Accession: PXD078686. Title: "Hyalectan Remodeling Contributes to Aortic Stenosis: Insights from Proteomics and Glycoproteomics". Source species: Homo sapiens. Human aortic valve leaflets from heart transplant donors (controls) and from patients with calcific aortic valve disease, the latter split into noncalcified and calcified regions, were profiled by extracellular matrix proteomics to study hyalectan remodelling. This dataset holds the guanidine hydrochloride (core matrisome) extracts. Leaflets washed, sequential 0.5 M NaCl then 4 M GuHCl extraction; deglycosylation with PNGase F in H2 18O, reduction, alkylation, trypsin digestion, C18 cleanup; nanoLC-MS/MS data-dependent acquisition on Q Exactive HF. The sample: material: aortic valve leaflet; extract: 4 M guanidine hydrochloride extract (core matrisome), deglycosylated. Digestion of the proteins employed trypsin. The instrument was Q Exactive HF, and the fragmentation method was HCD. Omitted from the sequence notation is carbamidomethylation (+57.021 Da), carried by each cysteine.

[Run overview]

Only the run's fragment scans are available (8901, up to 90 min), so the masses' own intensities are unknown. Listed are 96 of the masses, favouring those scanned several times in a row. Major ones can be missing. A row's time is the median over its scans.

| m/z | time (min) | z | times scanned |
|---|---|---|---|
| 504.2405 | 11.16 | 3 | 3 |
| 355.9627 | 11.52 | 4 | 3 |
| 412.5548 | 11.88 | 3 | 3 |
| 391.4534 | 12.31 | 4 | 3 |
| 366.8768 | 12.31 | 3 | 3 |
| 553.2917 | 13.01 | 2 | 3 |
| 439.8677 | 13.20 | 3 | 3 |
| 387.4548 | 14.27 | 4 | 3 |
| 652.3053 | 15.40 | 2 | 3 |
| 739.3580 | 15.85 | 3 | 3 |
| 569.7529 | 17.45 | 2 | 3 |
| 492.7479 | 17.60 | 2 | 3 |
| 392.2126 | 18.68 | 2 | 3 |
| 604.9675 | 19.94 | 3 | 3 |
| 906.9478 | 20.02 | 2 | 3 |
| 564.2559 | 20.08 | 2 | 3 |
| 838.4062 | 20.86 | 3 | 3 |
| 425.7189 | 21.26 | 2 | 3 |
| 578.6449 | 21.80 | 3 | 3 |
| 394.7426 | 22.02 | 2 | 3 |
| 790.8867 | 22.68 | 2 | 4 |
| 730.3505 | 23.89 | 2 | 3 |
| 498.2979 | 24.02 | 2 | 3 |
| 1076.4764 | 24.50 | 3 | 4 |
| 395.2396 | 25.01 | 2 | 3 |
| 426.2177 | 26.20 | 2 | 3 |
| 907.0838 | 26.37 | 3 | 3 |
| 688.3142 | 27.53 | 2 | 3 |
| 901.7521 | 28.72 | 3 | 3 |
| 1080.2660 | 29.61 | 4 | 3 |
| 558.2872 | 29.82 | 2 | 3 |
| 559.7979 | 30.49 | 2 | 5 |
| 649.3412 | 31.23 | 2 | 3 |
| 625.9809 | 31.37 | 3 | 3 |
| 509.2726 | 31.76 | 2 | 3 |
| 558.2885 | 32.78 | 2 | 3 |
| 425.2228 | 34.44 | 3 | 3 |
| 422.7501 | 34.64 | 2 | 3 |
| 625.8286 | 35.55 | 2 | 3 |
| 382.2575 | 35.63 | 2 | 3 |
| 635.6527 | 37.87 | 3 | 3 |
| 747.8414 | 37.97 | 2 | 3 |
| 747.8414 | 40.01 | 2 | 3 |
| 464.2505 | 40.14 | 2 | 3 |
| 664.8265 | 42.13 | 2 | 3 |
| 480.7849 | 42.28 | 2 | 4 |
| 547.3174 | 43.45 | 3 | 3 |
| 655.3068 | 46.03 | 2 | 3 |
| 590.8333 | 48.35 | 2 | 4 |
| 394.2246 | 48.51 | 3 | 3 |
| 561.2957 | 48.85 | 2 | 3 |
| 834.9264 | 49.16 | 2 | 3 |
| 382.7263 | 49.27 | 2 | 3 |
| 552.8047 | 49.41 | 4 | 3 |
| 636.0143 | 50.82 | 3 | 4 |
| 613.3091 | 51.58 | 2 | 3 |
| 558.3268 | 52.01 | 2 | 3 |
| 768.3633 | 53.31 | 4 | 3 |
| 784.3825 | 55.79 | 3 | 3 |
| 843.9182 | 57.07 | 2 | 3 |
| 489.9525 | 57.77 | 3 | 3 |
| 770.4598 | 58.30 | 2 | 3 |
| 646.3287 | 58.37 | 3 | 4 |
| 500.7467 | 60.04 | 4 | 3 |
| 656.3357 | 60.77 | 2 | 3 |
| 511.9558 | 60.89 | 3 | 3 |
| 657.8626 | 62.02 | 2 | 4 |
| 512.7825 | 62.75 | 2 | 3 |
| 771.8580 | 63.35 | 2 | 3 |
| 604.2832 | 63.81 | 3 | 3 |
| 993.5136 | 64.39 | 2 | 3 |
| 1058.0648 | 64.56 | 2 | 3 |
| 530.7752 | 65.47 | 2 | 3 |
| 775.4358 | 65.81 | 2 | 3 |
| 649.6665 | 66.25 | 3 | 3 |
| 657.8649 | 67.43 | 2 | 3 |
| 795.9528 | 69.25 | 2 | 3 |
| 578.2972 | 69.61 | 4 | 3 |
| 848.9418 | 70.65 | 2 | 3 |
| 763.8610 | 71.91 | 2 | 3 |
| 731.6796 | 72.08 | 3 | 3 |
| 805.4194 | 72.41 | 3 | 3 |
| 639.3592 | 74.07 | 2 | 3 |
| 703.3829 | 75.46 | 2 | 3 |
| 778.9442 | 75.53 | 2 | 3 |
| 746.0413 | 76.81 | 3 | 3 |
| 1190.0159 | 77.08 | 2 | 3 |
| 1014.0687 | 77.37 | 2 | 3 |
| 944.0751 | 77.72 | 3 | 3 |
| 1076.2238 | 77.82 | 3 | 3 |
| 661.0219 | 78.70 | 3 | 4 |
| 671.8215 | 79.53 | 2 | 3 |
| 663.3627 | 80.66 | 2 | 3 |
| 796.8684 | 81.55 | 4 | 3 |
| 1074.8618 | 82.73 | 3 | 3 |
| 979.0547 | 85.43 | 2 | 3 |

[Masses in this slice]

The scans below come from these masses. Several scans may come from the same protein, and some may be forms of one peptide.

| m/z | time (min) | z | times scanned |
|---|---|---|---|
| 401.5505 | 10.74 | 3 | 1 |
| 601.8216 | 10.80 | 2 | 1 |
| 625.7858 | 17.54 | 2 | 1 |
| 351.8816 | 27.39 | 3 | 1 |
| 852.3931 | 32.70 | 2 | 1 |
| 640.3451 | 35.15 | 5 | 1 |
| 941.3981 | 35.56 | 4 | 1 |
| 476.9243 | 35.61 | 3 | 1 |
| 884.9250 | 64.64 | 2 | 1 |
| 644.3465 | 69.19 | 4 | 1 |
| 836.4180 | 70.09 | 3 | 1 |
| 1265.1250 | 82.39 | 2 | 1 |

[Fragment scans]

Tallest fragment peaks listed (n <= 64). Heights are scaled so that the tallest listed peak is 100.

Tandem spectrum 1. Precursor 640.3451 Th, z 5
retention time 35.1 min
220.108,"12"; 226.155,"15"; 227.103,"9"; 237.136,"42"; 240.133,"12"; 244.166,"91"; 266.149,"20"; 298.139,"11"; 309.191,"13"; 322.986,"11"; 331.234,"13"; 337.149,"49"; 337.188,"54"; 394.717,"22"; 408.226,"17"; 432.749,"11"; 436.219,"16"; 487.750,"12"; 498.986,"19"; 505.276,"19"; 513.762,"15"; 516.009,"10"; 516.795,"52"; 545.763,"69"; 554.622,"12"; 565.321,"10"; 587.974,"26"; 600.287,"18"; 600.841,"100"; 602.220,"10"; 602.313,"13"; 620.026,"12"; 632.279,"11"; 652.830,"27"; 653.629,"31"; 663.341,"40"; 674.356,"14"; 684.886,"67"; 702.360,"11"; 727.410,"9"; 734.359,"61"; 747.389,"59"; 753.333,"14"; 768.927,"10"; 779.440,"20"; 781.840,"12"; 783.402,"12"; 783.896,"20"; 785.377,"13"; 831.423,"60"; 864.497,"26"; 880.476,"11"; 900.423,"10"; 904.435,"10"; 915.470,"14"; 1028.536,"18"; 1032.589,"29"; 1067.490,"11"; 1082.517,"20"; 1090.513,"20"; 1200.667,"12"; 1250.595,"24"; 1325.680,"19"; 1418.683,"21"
Ion assignments:
- y2-H2O, 226.155
- PE internal, 227.103
- b2-H2O, 240.133
- y2, 244.166
- PAP internal, 266.149
- APE internal, 298.139
- PAPA internal, 337.188
- b9^2, 432.749
- PAPAPA internal, 505.276
- b11^2, 516.795
- y16^3, 554.622
- b12^2, 565.321
- b13^2, 600.841
- y12^2, 663.341
- y6, 674.356
- b15^2, 684.886
- y14^2, 747.389
- b17^2, 768.927
- y7-H2O, 785.377
- y16^2, 831.423
- b9, 864.497
- y18^2, 915.470
- y9, 1028.536
- b11, 1032.589
- b13, 1200.667
- y12, 1325.680
Suggested sequence: KEAAKPAPAPAPAPAPAPAPAPEAPKEPAFDPK (confidence 90%)
Protein: Myosin light chain 4 (MYL4, P12829)

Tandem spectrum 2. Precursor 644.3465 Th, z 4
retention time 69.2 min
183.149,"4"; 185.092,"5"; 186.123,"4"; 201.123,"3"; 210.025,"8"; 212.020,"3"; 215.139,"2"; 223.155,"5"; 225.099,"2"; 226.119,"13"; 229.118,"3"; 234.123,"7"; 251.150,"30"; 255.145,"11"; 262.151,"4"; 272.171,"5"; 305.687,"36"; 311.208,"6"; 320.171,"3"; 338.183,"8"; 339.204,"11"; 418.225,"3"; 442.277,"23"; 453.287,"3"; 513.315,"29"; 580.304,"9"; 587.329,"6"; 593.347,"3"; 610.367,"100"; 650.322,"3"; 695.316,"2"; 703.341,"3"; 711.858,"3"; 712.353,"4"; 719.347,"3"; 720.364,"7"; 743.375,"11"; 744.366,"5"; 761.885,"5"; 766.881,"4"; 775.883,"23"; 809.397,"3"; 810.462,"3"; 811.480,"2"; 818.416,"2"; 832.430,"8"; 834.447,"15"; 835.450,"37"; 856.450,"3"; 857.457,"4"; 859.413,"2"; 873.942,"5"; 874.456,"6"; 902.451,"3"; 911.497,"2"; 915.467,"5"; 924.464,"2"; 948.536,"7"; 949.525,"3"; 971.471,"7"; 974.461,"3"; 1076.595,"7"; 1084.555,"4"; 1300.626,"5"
Ion assignments:
- SL internal, 201.123
- LT internal, 215.139
- a2, 223.155
- HS internal, 225.099
- PAG internal, 226.119
- LD internal, 229.118
- b2, 251.150
- y2-NH3, 255.145
- y2, 272.171
- y6^2, 305.687
- b3-H2O, 320.171
- b3, 338.183
- PAGL internal, 339.204
- y4, 442.277
- y5, 513.315
- b5, 580.304
- y6-NH3, 593.347
- y6, 610.367
- b12-NH3^2, 703.341
- b12^2, 711.858
- b12^2 isotope, 712.353
- b6, 743.375
- b13-H2O^2, 766.881
- b13^2, 775.883
- b14^2, 832.430
- b7, 856.450
- b15-H2O^2, 873.942
- b16-H2O^2, 924.464
- b8, 971.471
- b9, 1084.555
Suggested sequence: LHSLEYLDLSHNQLTTVPAGLPR (confidence 99%)
Protein: Podocan-like protein 1 (PODNL1, Q6PEZ8)

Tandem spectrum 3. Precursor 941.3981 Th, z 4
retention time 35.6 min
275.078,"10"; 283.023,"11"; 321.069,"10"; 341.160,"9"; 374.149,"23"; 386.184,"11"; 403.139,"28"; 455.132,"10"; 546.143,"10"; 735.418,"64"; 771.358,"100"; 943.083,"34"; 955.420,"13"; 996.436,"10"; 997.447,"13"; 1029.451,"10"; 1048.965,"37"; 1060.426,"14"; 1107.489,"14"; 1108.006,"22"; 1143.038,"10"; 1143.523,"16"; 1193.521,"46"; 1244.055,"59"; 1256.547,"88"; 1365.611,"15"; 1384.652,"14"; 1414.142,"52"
Ion assignments:
- CGG internal, 275.078
- PGW internal, 341.160
- b3, 374.149
- y6^2, 386.184
- CQN internal, 403.139
- y6, 771.358
- y16-H2O^2, 996.436
- y17^2, 1048.965
- y8, 1060.426
- y10, 1256.547
- y11, 1384.652
Suggested sequence: NVCGGQCCPGWTTAN(deam)STNHCIKPVCEPPCQNR at M+2 (confidence 25%) / NVCGGQCCPGWTTANSTN(deam)HCIKPVCEPPCQNR at M+2 (confidence 20%) / NVCGGQCCPGWTTANSTNHCIKPVCEPPCQNR at M+3 (confidence 10%) / something else (confidence 45%)
Protein: Latent-transforming growth factor beta-binding protein 2 (LTBP2, Q14767), if the peptide is right

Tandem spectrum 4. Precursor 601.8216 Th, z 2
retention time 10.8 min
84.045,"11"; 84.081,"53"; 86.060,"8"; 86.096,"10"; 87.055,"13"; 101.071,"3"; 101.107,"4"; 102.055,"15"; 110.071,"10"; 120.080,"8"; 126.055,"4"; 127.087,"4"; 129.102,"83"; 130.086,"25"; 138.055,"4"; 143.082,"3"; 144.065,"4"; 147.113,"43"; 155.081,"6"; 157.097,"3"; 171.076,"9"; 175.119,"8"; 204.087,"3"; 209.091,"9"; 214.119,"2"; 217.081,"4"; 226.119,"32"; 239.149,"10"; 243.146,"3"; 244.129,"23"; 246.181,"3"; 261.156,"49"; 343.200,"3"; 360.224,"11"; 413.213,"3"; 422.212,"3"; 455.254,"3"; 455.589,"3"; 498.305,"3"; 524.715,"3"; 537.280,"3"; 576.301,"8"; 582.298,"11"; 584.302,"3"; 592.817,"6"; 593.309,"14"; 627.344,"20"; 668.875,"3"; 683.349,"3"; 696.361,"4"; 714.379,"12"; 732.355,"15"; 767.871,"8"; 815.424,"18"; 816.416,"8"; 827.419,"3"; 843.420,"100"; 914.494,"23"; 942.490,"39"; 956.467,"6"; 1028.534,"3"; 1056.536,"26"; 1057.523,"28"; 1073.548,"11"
Ion assignments:
- Imm-E-H2O, 84.045
- Imm-K-NH3, 84.081
- Imm-L/I, 86.096
- Imm-N, 87.055
- Imm-K, 101.107
- Imm-E, 102.055
- y1-H2O, 129.102
- y1-NH3, 130.086
- y1, 147.113
- VN internal, 214.119
- ES internal, 217.081
- b2-NH3, 239.149
- y2-H2O, 243.146
- y2-NH3, 244.129
- y2, 261.156
- y3-NH3, 343.200
- y3, 360.224
- b7-H2O^2, 413.213
- b7^2, 422.212
- b4, 498.305
- y5, 576.301
- precursor-H2O^2, 592.817
- precursor-NH3^2, 593.309
- b5, 627.344
- b6, 714.379
- a7, 815.424
- b7, 843.420
- a8, 914.494
- b8, 942.490
- a9, 1028.534
- b9, 1056.536
Suggested sequence: VRELESEVNK (confidence 99%)
Protein: Fibroleukin (FGL2, Q14314)

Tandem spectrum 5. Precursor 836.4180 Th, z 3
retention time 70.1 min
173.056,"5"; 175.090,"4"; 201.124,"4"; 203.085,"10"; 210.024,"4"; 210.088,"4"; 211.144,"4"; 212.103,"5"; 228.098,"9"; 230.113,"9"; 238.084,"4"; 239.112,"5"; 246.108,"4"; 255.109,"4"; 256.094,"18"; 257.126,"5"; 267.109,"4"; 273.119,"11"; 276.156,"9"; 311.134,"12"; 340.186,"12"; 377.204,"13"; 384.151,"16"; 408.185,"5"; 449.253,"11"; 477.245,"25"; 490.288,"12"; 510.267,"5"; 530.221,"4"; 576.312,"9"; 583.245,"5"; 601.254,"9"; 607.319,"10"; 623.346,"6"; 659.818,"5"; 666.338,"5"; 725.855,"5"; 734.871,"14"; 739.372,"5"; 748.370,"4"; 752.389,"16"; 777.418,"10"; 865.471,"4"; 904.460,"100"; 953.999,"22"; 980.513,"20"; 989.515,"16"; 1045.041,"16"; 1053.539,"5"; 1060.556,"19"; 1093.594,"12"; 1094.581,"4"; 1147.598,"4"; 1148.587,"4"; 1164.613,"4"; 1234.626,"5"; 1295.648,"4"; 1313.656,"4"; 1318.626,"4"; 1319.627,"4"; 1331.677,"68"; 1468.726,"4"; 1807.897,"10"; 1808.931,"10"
Ion assignments:
- b2, 173.056
- a3, 246.108
- b3-H2O, 256.094
- y2, 276.156
- y3, 377.204
- b4-H2O, 384.151
- y4, 490.288
- b5, 530.221
- b6-H2O, 583.245
- b6, 601.254
Suggested sequence: DGTQQAVPLEHPSSPWGLN(deam)LTEK at M+2 (confidence 55%) / DGTQQAVPLEHPSSPWGLNLTEK at M+3 (confidence 35%)
Protein: Latent-transforming growth factor beta-binding protein 2 (LTBP2, Q14767)

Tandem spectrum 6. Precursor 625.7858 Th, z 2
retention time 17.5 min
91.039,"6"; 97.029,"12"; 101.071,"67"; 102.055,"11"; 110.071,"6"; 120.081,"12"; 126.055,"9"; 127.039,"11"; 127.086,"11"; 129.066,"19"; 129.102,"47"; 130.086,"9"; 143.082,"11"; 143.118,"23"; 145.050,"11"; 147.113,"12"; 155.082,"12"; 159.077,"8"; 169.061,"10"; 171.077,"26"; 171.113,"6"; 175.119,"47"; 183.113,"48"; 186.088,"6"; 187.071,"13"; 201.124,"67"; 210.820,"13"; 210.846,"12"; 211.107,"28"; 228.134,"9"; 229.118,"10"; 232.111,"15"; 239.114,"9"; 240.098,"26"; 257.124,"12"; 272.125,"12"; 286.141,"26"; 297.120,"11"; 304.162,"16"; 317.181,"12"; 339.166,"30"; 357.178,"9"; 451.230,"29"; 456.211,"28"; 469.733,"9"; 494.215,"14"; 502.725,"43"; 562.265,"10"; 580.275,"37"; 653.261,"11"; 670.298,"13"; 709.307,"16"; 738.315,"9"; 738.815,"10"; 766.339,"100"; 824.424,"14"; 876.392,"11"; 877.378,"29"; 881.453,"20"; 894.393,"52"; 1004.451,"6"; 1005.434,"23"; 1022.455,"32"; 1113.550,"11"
Ion assignments:
- Imm-Q, 101.071
- a1, 102.055
- Imm-F, 120.081
- GE-CO internal, 159.077
- GE-H2O internal, 169.061
- y1, 175.119
- QG internal, 186.088
- GE internal, 187.071
- a2, 201.124
- b2-H2O, 211.107
- VQ internal, 228.134
- b2, 229.118
- QQ internal, 257.124
- y2, 304.162
- b3-H2O, 339.166
- b3, 357.178
- y3, 451.230
- y8-H2O^2, 502.725
- y4-H2O, 562.265
- y4, 580.275
- y6, 766.339
- y7-H2O, 876.392
- y7, 894.393
- y8-H2O, 1004.451
- y8-NH3, 1005.434
- y8, 1022.455
Suggested sequence: EVQQGEEFER (confidence 99%)
Protein: Adenylate kinase isoenzyme 1 (AK1, P00568)

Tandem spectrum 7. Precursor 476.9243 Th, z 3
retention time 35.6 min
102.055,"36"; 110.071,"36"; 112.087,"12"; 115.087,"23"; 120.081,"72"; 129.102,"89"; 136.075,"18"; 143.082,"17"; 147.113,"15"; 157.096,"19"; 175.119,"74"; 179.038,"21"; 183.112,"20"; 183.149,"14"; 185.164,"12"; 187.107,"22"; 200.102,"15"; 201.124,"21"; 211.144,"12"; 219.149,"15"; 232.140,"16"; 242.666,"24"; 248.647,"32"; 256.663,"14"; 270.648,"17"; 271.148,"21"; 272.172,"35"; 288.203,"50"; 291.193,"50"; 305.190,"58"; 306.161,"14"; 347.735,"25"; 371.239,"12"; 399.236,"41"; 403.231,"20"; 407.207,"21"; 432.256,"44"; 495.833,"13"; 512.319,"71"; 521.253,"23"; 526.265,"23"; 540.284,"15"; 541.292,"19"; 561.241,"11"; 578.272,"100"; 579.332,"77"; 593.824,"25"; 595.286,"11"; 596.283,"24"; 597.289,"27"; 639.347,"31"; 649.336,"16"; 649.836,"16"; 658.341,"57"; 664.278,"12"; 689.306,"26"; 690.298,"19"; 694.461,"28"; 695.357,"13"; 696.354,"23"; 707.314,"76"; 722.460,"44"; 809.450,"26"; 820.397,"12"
Ion assignments:
- Imm-E, 102.055
- Imm-R-NH3, 112.087
- y1, 175.119
- b4^2, 256.663
- b5^2, 305.190
- y2, 306.161
- a3, 371.239
- b3, 399.236
- y3, 407.207
- b4, 512.319
- y4, 521.253
- y5-NH3, 561.241
- y5, 578.272
- y10^2, 593.824
- y11-H2O^2, 649.336
- y11-NH3^2, 649.836
- y11^2, 658.341
- y6-H2O, 689.306
- a6, 694.461
- y6, 707.314
- b6, 722.460
- y7, 820.397
Suggested sequence: IERLPLEGNTMR (confidence 99%)
Protein: Nidogen-1 (NID1, P14543)
Looks chimeric with: AAGLLSTYR, charge 2, m/z 476.27; its peaks: b2 143.082, b3 200.102, y4 526.265, y5 639.347, y7 809.450

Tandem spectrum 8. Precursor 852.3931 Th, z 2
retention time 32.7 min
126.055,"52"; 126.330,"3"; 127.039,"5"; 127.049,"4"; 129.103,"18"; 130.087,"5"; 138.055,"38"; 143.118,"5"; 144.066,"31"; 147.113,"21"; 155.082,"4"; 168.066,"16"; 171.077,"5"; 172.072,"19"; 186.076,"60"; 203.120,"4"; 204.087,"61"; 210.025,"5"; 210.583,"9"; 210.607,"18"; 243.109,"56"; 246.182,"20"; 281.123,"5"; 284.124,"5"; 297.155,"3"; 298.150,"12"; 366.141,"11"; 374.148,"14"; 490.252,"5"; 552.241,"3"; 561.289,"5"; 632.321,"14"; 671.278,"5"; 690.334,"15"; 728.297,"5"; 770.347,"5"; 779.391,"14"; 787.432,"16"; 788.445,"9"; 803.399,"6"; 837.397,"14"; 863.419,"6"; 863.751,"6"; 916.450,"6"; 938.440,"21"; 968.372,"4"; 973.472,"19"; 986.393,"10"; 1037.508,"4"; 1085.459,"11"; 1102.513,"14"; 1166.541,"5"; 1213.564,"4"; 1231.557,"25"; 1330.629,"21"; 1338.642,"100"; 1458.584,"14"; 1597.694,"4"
Ion assignments:
- y1-H2O, 129.103
- y1-NH3, 130.087
- y1, 147.113
- b2, 172.072
- b3, 243.109
- y2, 246.182
- b4, 374.148
- y4, 490.252
- y5, 561.289
- y6, 632.321
- y7, 779.391
- y8, 916.450
- y9, 973.472
- y10, 1102.513
- y11-H2O, 1213.564
- y11, 1231.557
- y12, 1330.629
- b14, 1458.584
Suggested sequence: GNAMVEEGHFAAEDVK (confidence 90%)
Protein: Spectrin alpha chain, non-erythrocytic 1 (SPTAN1, Q13813)

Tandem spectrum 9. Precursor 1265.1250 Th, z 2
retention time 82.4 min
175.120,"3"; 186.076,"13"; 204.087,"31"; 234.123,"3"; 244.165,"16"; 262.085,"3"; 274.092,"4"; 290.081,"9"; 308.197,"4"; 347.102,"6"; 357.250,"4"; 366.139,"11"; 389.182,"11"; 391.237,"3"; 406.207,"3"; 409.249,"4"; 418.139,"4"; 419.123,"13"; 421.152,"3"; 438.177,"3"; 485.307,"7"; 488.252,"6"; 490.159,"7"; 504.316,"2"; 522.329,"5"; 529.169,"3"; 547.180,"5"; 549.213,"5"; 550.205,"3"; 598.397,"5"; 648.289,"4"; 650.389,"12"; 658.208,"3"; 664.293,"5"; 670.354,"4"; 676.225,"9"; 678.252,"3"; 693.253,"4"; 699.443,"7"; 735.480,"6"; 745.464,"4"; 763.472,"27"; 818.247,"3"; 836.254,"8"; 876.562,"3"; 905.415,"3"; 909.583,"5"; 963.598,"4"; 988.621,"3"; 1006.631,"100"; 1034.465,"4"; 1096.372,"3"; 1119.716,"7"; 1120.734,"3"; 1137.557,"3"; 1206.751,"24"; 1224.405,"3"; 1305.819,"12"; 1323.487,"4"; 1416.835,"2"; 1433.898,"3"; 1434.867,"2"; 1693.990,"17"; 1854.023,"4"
Ion assignments:
- y2, 244.165
- a2, 262.085
- b2, 290.081
- LPP internal, 308.197
- GEC internal, 347.102
- y3, 357.250
- PYQ internal, 389.182
- AGEC internal, 418.139
- b3, 419.123
- CPY internal, 421.152
- y4, 485.307
- PYQV internal, 488.252
- b4, 490.159
- PPLTI internal, 522.329
- b5-H2O, 529.169
- b5, 547.180
- CPYQ internal, 549.213
- y5, 598.397
- PPLTIQ internal, 650.389
- b6-H2O, 658.208
- b6, 676.225
- y6, 699.443
- b7-H2O, 818.247
- b7, 836.254
- y8, 909.583
- y9-H2O, 988.621
- y9, 1006.631
- b9, 1096.372
- y10, 1119.716
- y11, 1206.751
- y12, 1305.819
- b11, 1323.487
- y13-NH3, 1416.835
- y15, 1693.990
- y16, 1854.023
Suggested sequence: CEEAGECPYQVSLPPLTIQLPK (confidence 99%)
Protein: Fibroleukin (FGL2, Q14314)

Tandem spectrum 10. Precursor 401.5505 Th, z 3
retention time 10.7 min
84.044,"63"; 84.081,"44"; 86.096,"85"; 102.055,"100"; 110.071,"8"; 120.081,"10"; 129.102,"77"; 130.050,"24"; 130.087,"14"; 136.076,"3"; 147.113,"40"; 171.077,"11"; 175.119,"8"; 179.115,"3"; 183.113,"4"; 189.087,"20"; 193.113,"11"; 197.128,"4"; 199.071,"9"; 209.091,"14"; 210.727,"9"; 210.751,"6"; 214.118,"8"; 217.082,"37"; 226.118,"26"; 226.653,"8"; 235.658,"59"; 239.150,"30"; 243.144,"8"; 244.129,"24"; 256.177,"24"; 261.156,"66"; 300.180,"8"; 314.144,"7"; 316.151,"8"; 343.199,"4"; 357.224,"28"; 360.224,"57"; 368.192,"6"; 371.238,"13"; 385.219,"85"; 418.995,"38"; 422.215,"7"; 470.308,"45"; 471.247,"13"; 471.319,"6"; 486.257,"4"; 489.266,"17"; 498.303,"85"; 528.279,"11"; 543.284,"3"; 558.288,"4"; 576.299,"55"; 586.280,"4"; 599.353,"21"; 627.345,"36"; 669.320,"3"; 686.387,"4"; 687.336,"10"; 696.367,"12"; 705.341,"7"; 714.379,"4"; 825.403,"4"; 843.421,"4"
The same neutral mass as scan 4, at another charge and at about the same time. The peaks in common include that scan's b5, b6, b7, b7^2, y1, y2, y3 and y5.
Ion assignments:
- Imm-E-H2O, 84.044
- Imm-K-NH3, 84.081
- Imm-L/I, 86.096
- Imm-E, 102.055
- y1-H2O, 129.102
- y1-NH3, 130.087
- y1, 147.113
- ES-CO internal, 189.087
- b3^2, 193.113
- ES-H2O internal, 199.071
- VN internal, 214.118
- ES internal, 217.082
- b2-NH3, 239.150
- y2-H2O, 243.144
- y2-NH3, 244.129
- b2, 256.177
- y2, 261.156
- SEV internal, 316.151
- y3-NH3, 343.199
- a3, 357.224
- y3, 360.224
- b3-NH3, 368.192
- b3, 385.219
- b7^2, 422.215
- a4, 470.308
- y4, 489.266
- b4, 498.303
- RELE internal, 528.279
- y9-H2O^2, 543.284
- y5-H2O, 558.288
- y5, 576.299
- a5, 599.353
- b5, 627.345
- a6, 686.387
- y6-H2O, 687.336
- b6-H2O, 696.367
- y6, 705.341
- b6, 714.379
- b7-H2O, 825.403
- b7, 843.421
Suggested sequence: VRELESEVNK (confidence 99%)
Protein: Fibroleukin (FGL2, Q14314)

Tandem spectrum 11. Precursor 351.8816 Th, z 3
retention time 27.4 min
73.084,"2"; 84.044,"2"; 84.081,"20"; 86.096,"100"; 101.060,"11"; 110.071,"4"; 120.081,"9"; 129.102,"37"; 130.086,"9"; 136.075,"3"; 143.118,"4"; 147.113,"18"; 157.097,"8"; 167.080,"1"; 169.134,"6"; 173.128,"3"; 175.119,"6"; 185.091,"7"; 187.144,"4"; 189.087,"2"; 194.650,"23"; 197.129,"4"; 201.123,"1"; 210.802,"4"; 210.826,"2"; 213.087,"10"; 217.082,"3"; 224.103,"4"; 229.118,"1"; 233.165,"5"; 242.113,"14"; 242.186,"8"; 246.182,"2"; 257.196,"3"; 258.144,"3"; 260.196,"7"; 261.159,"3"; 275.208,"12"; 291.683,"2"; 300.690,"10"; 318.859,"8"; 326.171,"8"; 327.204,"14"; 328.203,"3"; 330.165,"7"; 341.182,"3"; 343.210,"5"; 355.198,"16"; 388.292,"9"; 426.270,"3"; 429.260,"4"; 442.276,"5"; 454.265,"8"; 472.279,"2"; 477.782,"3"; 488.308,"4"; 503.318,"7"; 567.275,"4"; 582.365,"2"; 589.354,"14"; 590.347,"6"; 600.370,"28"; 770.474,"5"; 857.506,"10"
Ion assignments:
- Imm-K-NH3, 84.081
- Imm-L/I, 86.096
- Imm-H, 110.071
- y1-H2O, 129.102
- y1-NH3, 130.086
- y1, 147.113
- y3^2, 187.144
- y2-H2O, 242.186
- y2, 260.196
- DTL internal, 330.165
- b6^2, 341.182
- b8^2, 454.265
- y5, 589.354
Suggested sequence: LLHTDTLLK (confidence 60%) / something else (confidence 40%)

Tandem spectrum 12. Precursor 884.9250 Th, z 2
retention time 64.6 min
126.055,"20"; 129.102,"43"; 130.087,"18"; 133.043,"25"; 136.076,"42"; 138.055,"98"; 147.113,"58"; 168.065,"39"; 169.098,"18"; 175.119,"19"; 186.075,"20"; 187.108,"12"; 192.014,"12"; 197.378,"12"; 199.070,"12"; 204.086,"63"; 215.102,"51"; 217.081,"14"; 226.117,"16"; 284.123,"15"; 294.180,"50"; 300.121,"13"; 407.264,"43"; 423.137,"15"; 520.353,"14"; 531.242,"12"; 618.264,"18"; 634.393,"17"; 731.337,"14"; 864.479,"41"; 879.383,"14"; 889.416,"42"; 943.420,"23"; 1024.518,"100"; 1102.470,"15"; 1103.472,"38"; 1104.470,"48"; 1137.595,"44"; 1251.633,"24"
Ion assignments:
- y1-H2O, 129.102
- y1-NH3, 130.087
- Imm-C(cam), 133.043
- y1, 147.113
- a2, 187.108
- SE-H2O internal, 199.070
- b2, 215.102
- SE internal, 217.081
- b3-H2O, 284.123
- y2, 294.180
- y3, 407.264
- y4, 520.353
- y5, 634.393
- y7, 864.479
- y8, 1024.518
- y9, 1137.595
- y10, 1251.633
Suggested sequence: VDSSENLCTENILFK (confidence 99%)
Protein: Interleukin-33 (IL33, O95760)

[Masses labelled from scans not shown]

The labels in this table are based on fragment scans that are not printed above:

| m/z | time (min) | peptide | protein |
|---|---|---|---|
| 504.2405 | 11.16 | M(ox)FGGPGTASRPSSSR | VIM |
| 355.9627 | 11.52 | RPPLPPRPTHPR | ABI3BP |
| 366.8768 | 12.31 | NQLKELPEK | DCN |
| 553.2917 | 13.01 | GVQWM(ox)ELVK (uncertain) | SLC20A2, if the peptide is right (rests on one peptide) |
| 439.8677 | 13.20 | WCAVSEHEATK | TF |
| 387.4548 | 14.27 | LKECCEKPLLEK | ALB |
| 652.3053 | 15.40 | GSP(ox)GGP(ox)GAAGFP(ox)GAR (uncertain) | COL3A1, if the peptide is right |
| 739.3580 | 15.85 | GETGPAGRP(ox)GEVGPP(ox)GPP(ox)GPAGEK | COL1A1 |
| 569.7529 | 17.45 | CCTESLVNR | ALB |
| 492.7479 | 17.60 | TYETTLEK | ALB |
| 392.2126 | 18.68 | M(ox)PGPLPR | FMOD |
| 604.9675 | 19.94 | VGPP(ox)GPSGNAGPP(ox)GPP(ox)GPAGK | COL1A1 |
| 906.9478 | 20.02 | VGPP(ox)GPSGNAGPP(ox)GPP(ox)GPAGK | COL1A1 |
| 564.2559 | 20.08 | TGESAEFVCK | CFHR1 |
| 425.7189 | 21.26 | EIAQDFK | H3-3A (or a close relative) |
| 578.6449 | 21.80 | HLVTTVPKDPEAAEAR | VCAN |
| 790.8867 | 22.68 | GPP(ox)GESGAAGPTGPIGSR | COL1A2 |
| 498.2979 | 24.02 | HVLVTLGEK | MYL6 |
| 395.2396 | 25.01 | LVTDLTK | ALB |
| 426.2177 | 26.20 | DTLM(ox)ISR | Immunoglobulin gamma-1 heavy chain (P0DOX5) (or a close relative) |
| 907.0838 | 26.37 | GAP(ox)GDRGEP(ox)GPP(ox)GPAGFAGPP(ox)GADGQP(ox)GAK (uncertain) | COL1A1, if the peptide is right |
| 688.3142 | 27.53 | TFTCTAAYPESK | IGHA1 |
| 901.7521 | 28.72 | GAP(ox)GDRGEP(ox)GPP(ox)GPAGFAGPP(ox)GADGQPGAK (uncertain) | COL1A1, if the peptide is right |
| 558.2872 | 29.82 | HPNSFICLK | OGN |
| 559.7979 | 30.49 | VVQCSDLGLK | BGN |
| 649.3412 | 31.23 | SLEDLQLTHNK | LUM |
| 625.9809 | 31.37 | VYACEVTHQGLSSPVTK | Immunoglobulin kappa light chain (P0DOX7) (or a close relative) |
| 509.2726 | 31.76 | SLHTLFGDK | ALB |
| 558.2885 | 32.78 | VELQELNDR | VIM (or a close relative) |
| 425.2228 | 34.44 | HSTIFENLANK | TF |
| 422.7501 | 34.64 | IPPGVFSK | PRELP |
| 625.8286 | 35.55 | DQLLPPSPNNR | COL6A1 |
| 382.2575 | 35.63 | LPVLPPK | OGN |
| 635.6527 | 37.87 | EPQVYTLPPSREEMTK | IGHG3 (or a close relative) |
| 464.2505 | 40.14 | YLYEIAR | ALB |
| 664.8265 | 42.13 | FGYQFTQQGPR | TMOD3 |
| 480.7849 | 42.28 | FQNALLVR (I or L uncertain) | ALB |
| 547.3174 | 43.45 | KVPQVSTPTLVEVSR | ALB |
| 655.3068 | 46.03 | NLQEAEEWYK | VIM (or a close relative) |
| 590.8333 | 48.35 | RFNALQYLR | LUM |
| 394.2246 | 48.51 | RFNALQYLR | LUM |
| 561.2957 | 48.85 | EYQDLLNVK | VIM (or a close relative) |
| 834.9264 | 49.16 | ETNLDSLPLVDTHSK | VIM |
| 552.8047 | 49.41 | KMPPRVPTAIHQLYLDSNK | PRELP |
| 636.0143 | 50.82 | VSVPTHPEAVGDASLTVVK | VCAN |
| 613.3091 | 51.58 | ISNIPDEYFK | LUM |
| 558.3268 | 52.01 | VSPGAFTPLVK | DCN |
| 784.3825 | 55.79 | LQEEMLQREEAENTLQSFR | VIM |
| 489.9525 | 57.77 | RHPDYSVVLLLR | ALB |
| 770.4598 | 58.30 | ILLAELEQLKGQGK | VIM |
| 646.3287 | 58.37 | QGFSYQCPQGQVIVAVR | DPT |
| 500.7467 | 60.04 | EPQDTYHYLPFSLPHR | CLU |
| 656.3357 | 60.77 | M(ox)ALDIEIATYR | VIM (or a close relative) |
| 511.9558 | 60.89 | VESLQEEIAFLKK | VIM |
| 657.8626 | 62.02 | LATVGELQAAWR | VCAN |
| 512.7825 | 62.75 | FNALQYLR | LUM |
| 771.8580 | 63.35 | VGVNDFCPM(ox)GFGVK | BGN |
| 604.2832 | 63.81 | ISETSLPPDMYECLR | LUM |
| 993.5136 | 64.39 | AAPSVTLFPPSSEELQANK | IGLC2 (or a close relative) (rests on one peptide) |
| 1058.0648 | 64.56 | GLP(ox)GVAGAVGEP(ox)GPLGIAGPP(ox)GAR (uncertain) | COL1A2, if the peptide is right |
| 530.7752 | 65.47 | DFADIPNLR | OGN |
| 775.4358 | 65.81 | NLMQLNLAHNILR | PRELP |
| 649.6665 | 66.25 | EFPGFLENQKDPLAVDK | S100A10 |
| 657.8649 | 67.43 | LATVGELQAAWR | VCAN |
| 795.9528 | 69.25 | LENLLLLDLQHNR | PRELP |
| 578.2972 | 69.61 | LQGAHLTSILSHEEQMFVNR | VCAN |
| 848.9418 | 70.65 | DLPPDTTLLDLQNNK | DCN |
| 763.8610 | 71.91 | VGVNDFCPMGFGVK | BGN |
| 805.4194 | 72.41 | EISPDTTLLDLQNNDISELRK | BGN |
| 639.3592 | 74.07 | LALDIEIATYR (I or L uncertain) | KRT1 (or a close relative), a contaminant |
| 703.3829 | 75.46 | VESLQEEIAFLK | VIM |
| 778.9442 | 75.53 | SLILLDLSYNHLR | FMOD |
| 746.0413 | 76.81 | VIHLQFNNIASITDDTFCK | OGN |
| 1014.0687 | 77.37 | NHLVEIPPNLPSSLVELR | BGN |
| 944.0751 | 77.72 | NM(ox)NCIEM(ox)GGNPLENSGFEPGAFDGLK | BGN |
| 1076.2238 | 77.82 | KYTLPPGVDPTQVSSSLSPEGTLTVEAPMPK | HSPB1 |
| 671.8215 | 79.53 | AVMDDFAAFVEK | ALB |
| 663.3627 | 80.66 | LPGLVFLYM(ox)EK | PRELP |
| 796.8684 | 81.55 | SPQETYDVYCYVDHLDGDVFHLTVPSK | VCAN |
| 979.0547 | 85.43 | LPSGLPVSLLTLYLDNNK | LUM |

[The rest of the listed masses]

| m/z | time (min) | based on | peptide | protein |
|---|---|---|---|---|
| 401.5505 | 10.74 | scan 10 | VRELESEVNK | FGL2 |
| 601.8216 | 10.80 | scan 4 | VRELESEVNK | FGL2 |
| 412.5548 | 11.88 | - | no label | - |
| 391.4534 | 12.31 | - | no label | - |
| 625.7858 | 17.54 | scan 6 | EVQQGEEFER | AK1 |
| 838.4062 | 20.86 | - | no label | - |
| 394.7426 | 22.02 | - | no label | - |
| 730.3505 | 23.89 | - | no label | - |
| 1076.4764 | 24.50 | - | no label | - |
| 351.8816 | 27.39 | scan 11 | LLHTDTLLK (uncertain) | - |
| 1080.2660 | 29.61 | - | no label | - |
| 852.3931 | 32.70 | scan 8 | GNAMVEEGHFAAEDVK | SPTAN1 |
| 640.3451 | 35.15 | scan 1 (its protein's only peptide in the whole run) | KEAAKPAPAPAPAPAPAPAPAPEAPKEPAFDPK | MYL4 (rests on one peptide) |
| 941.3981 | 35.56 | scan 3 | NVCGGQCCPGWTTAN(deam)STNHCIKPVCEPPCQNR at M+2 (only a guess) | LTBP2, if the peptide is right |
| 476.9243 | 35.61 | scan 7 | IERLPLEGNTMR | NID1 |
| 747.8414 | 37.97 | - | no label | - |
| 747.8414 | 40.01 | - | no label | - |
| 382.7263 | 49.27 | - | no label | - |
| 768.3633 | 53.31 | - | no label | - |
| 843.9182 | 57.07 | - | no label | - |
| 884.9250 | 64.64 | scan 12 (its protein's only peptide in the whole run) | VDSSENLCTENILFK | IL33 (rests on one peptide) |
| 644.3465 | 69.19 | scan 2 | LHSLEYLDLSHNQLTTVPAGLPR | PODNL1 |
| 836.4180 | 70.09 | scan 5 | DGTQQAVPLEHPSSPWGLN(deam)LTEK at M+2 (uncertain) | LTBP2 |
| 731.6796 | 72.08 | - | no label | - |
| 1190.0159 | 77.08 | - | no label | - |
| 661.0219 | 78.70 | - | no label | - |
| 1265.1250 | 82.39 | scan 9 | CEEAGECPYQVSLPPLTIQLPK | FGL2 |
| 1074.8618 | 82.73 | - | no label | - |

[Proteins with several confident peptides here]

- Scans 4, 9 and 10: 2 peptides of Fibroleukin (FGL2, Q14314). These scans cover residues 49-70 and 130-139 of its 439 residues.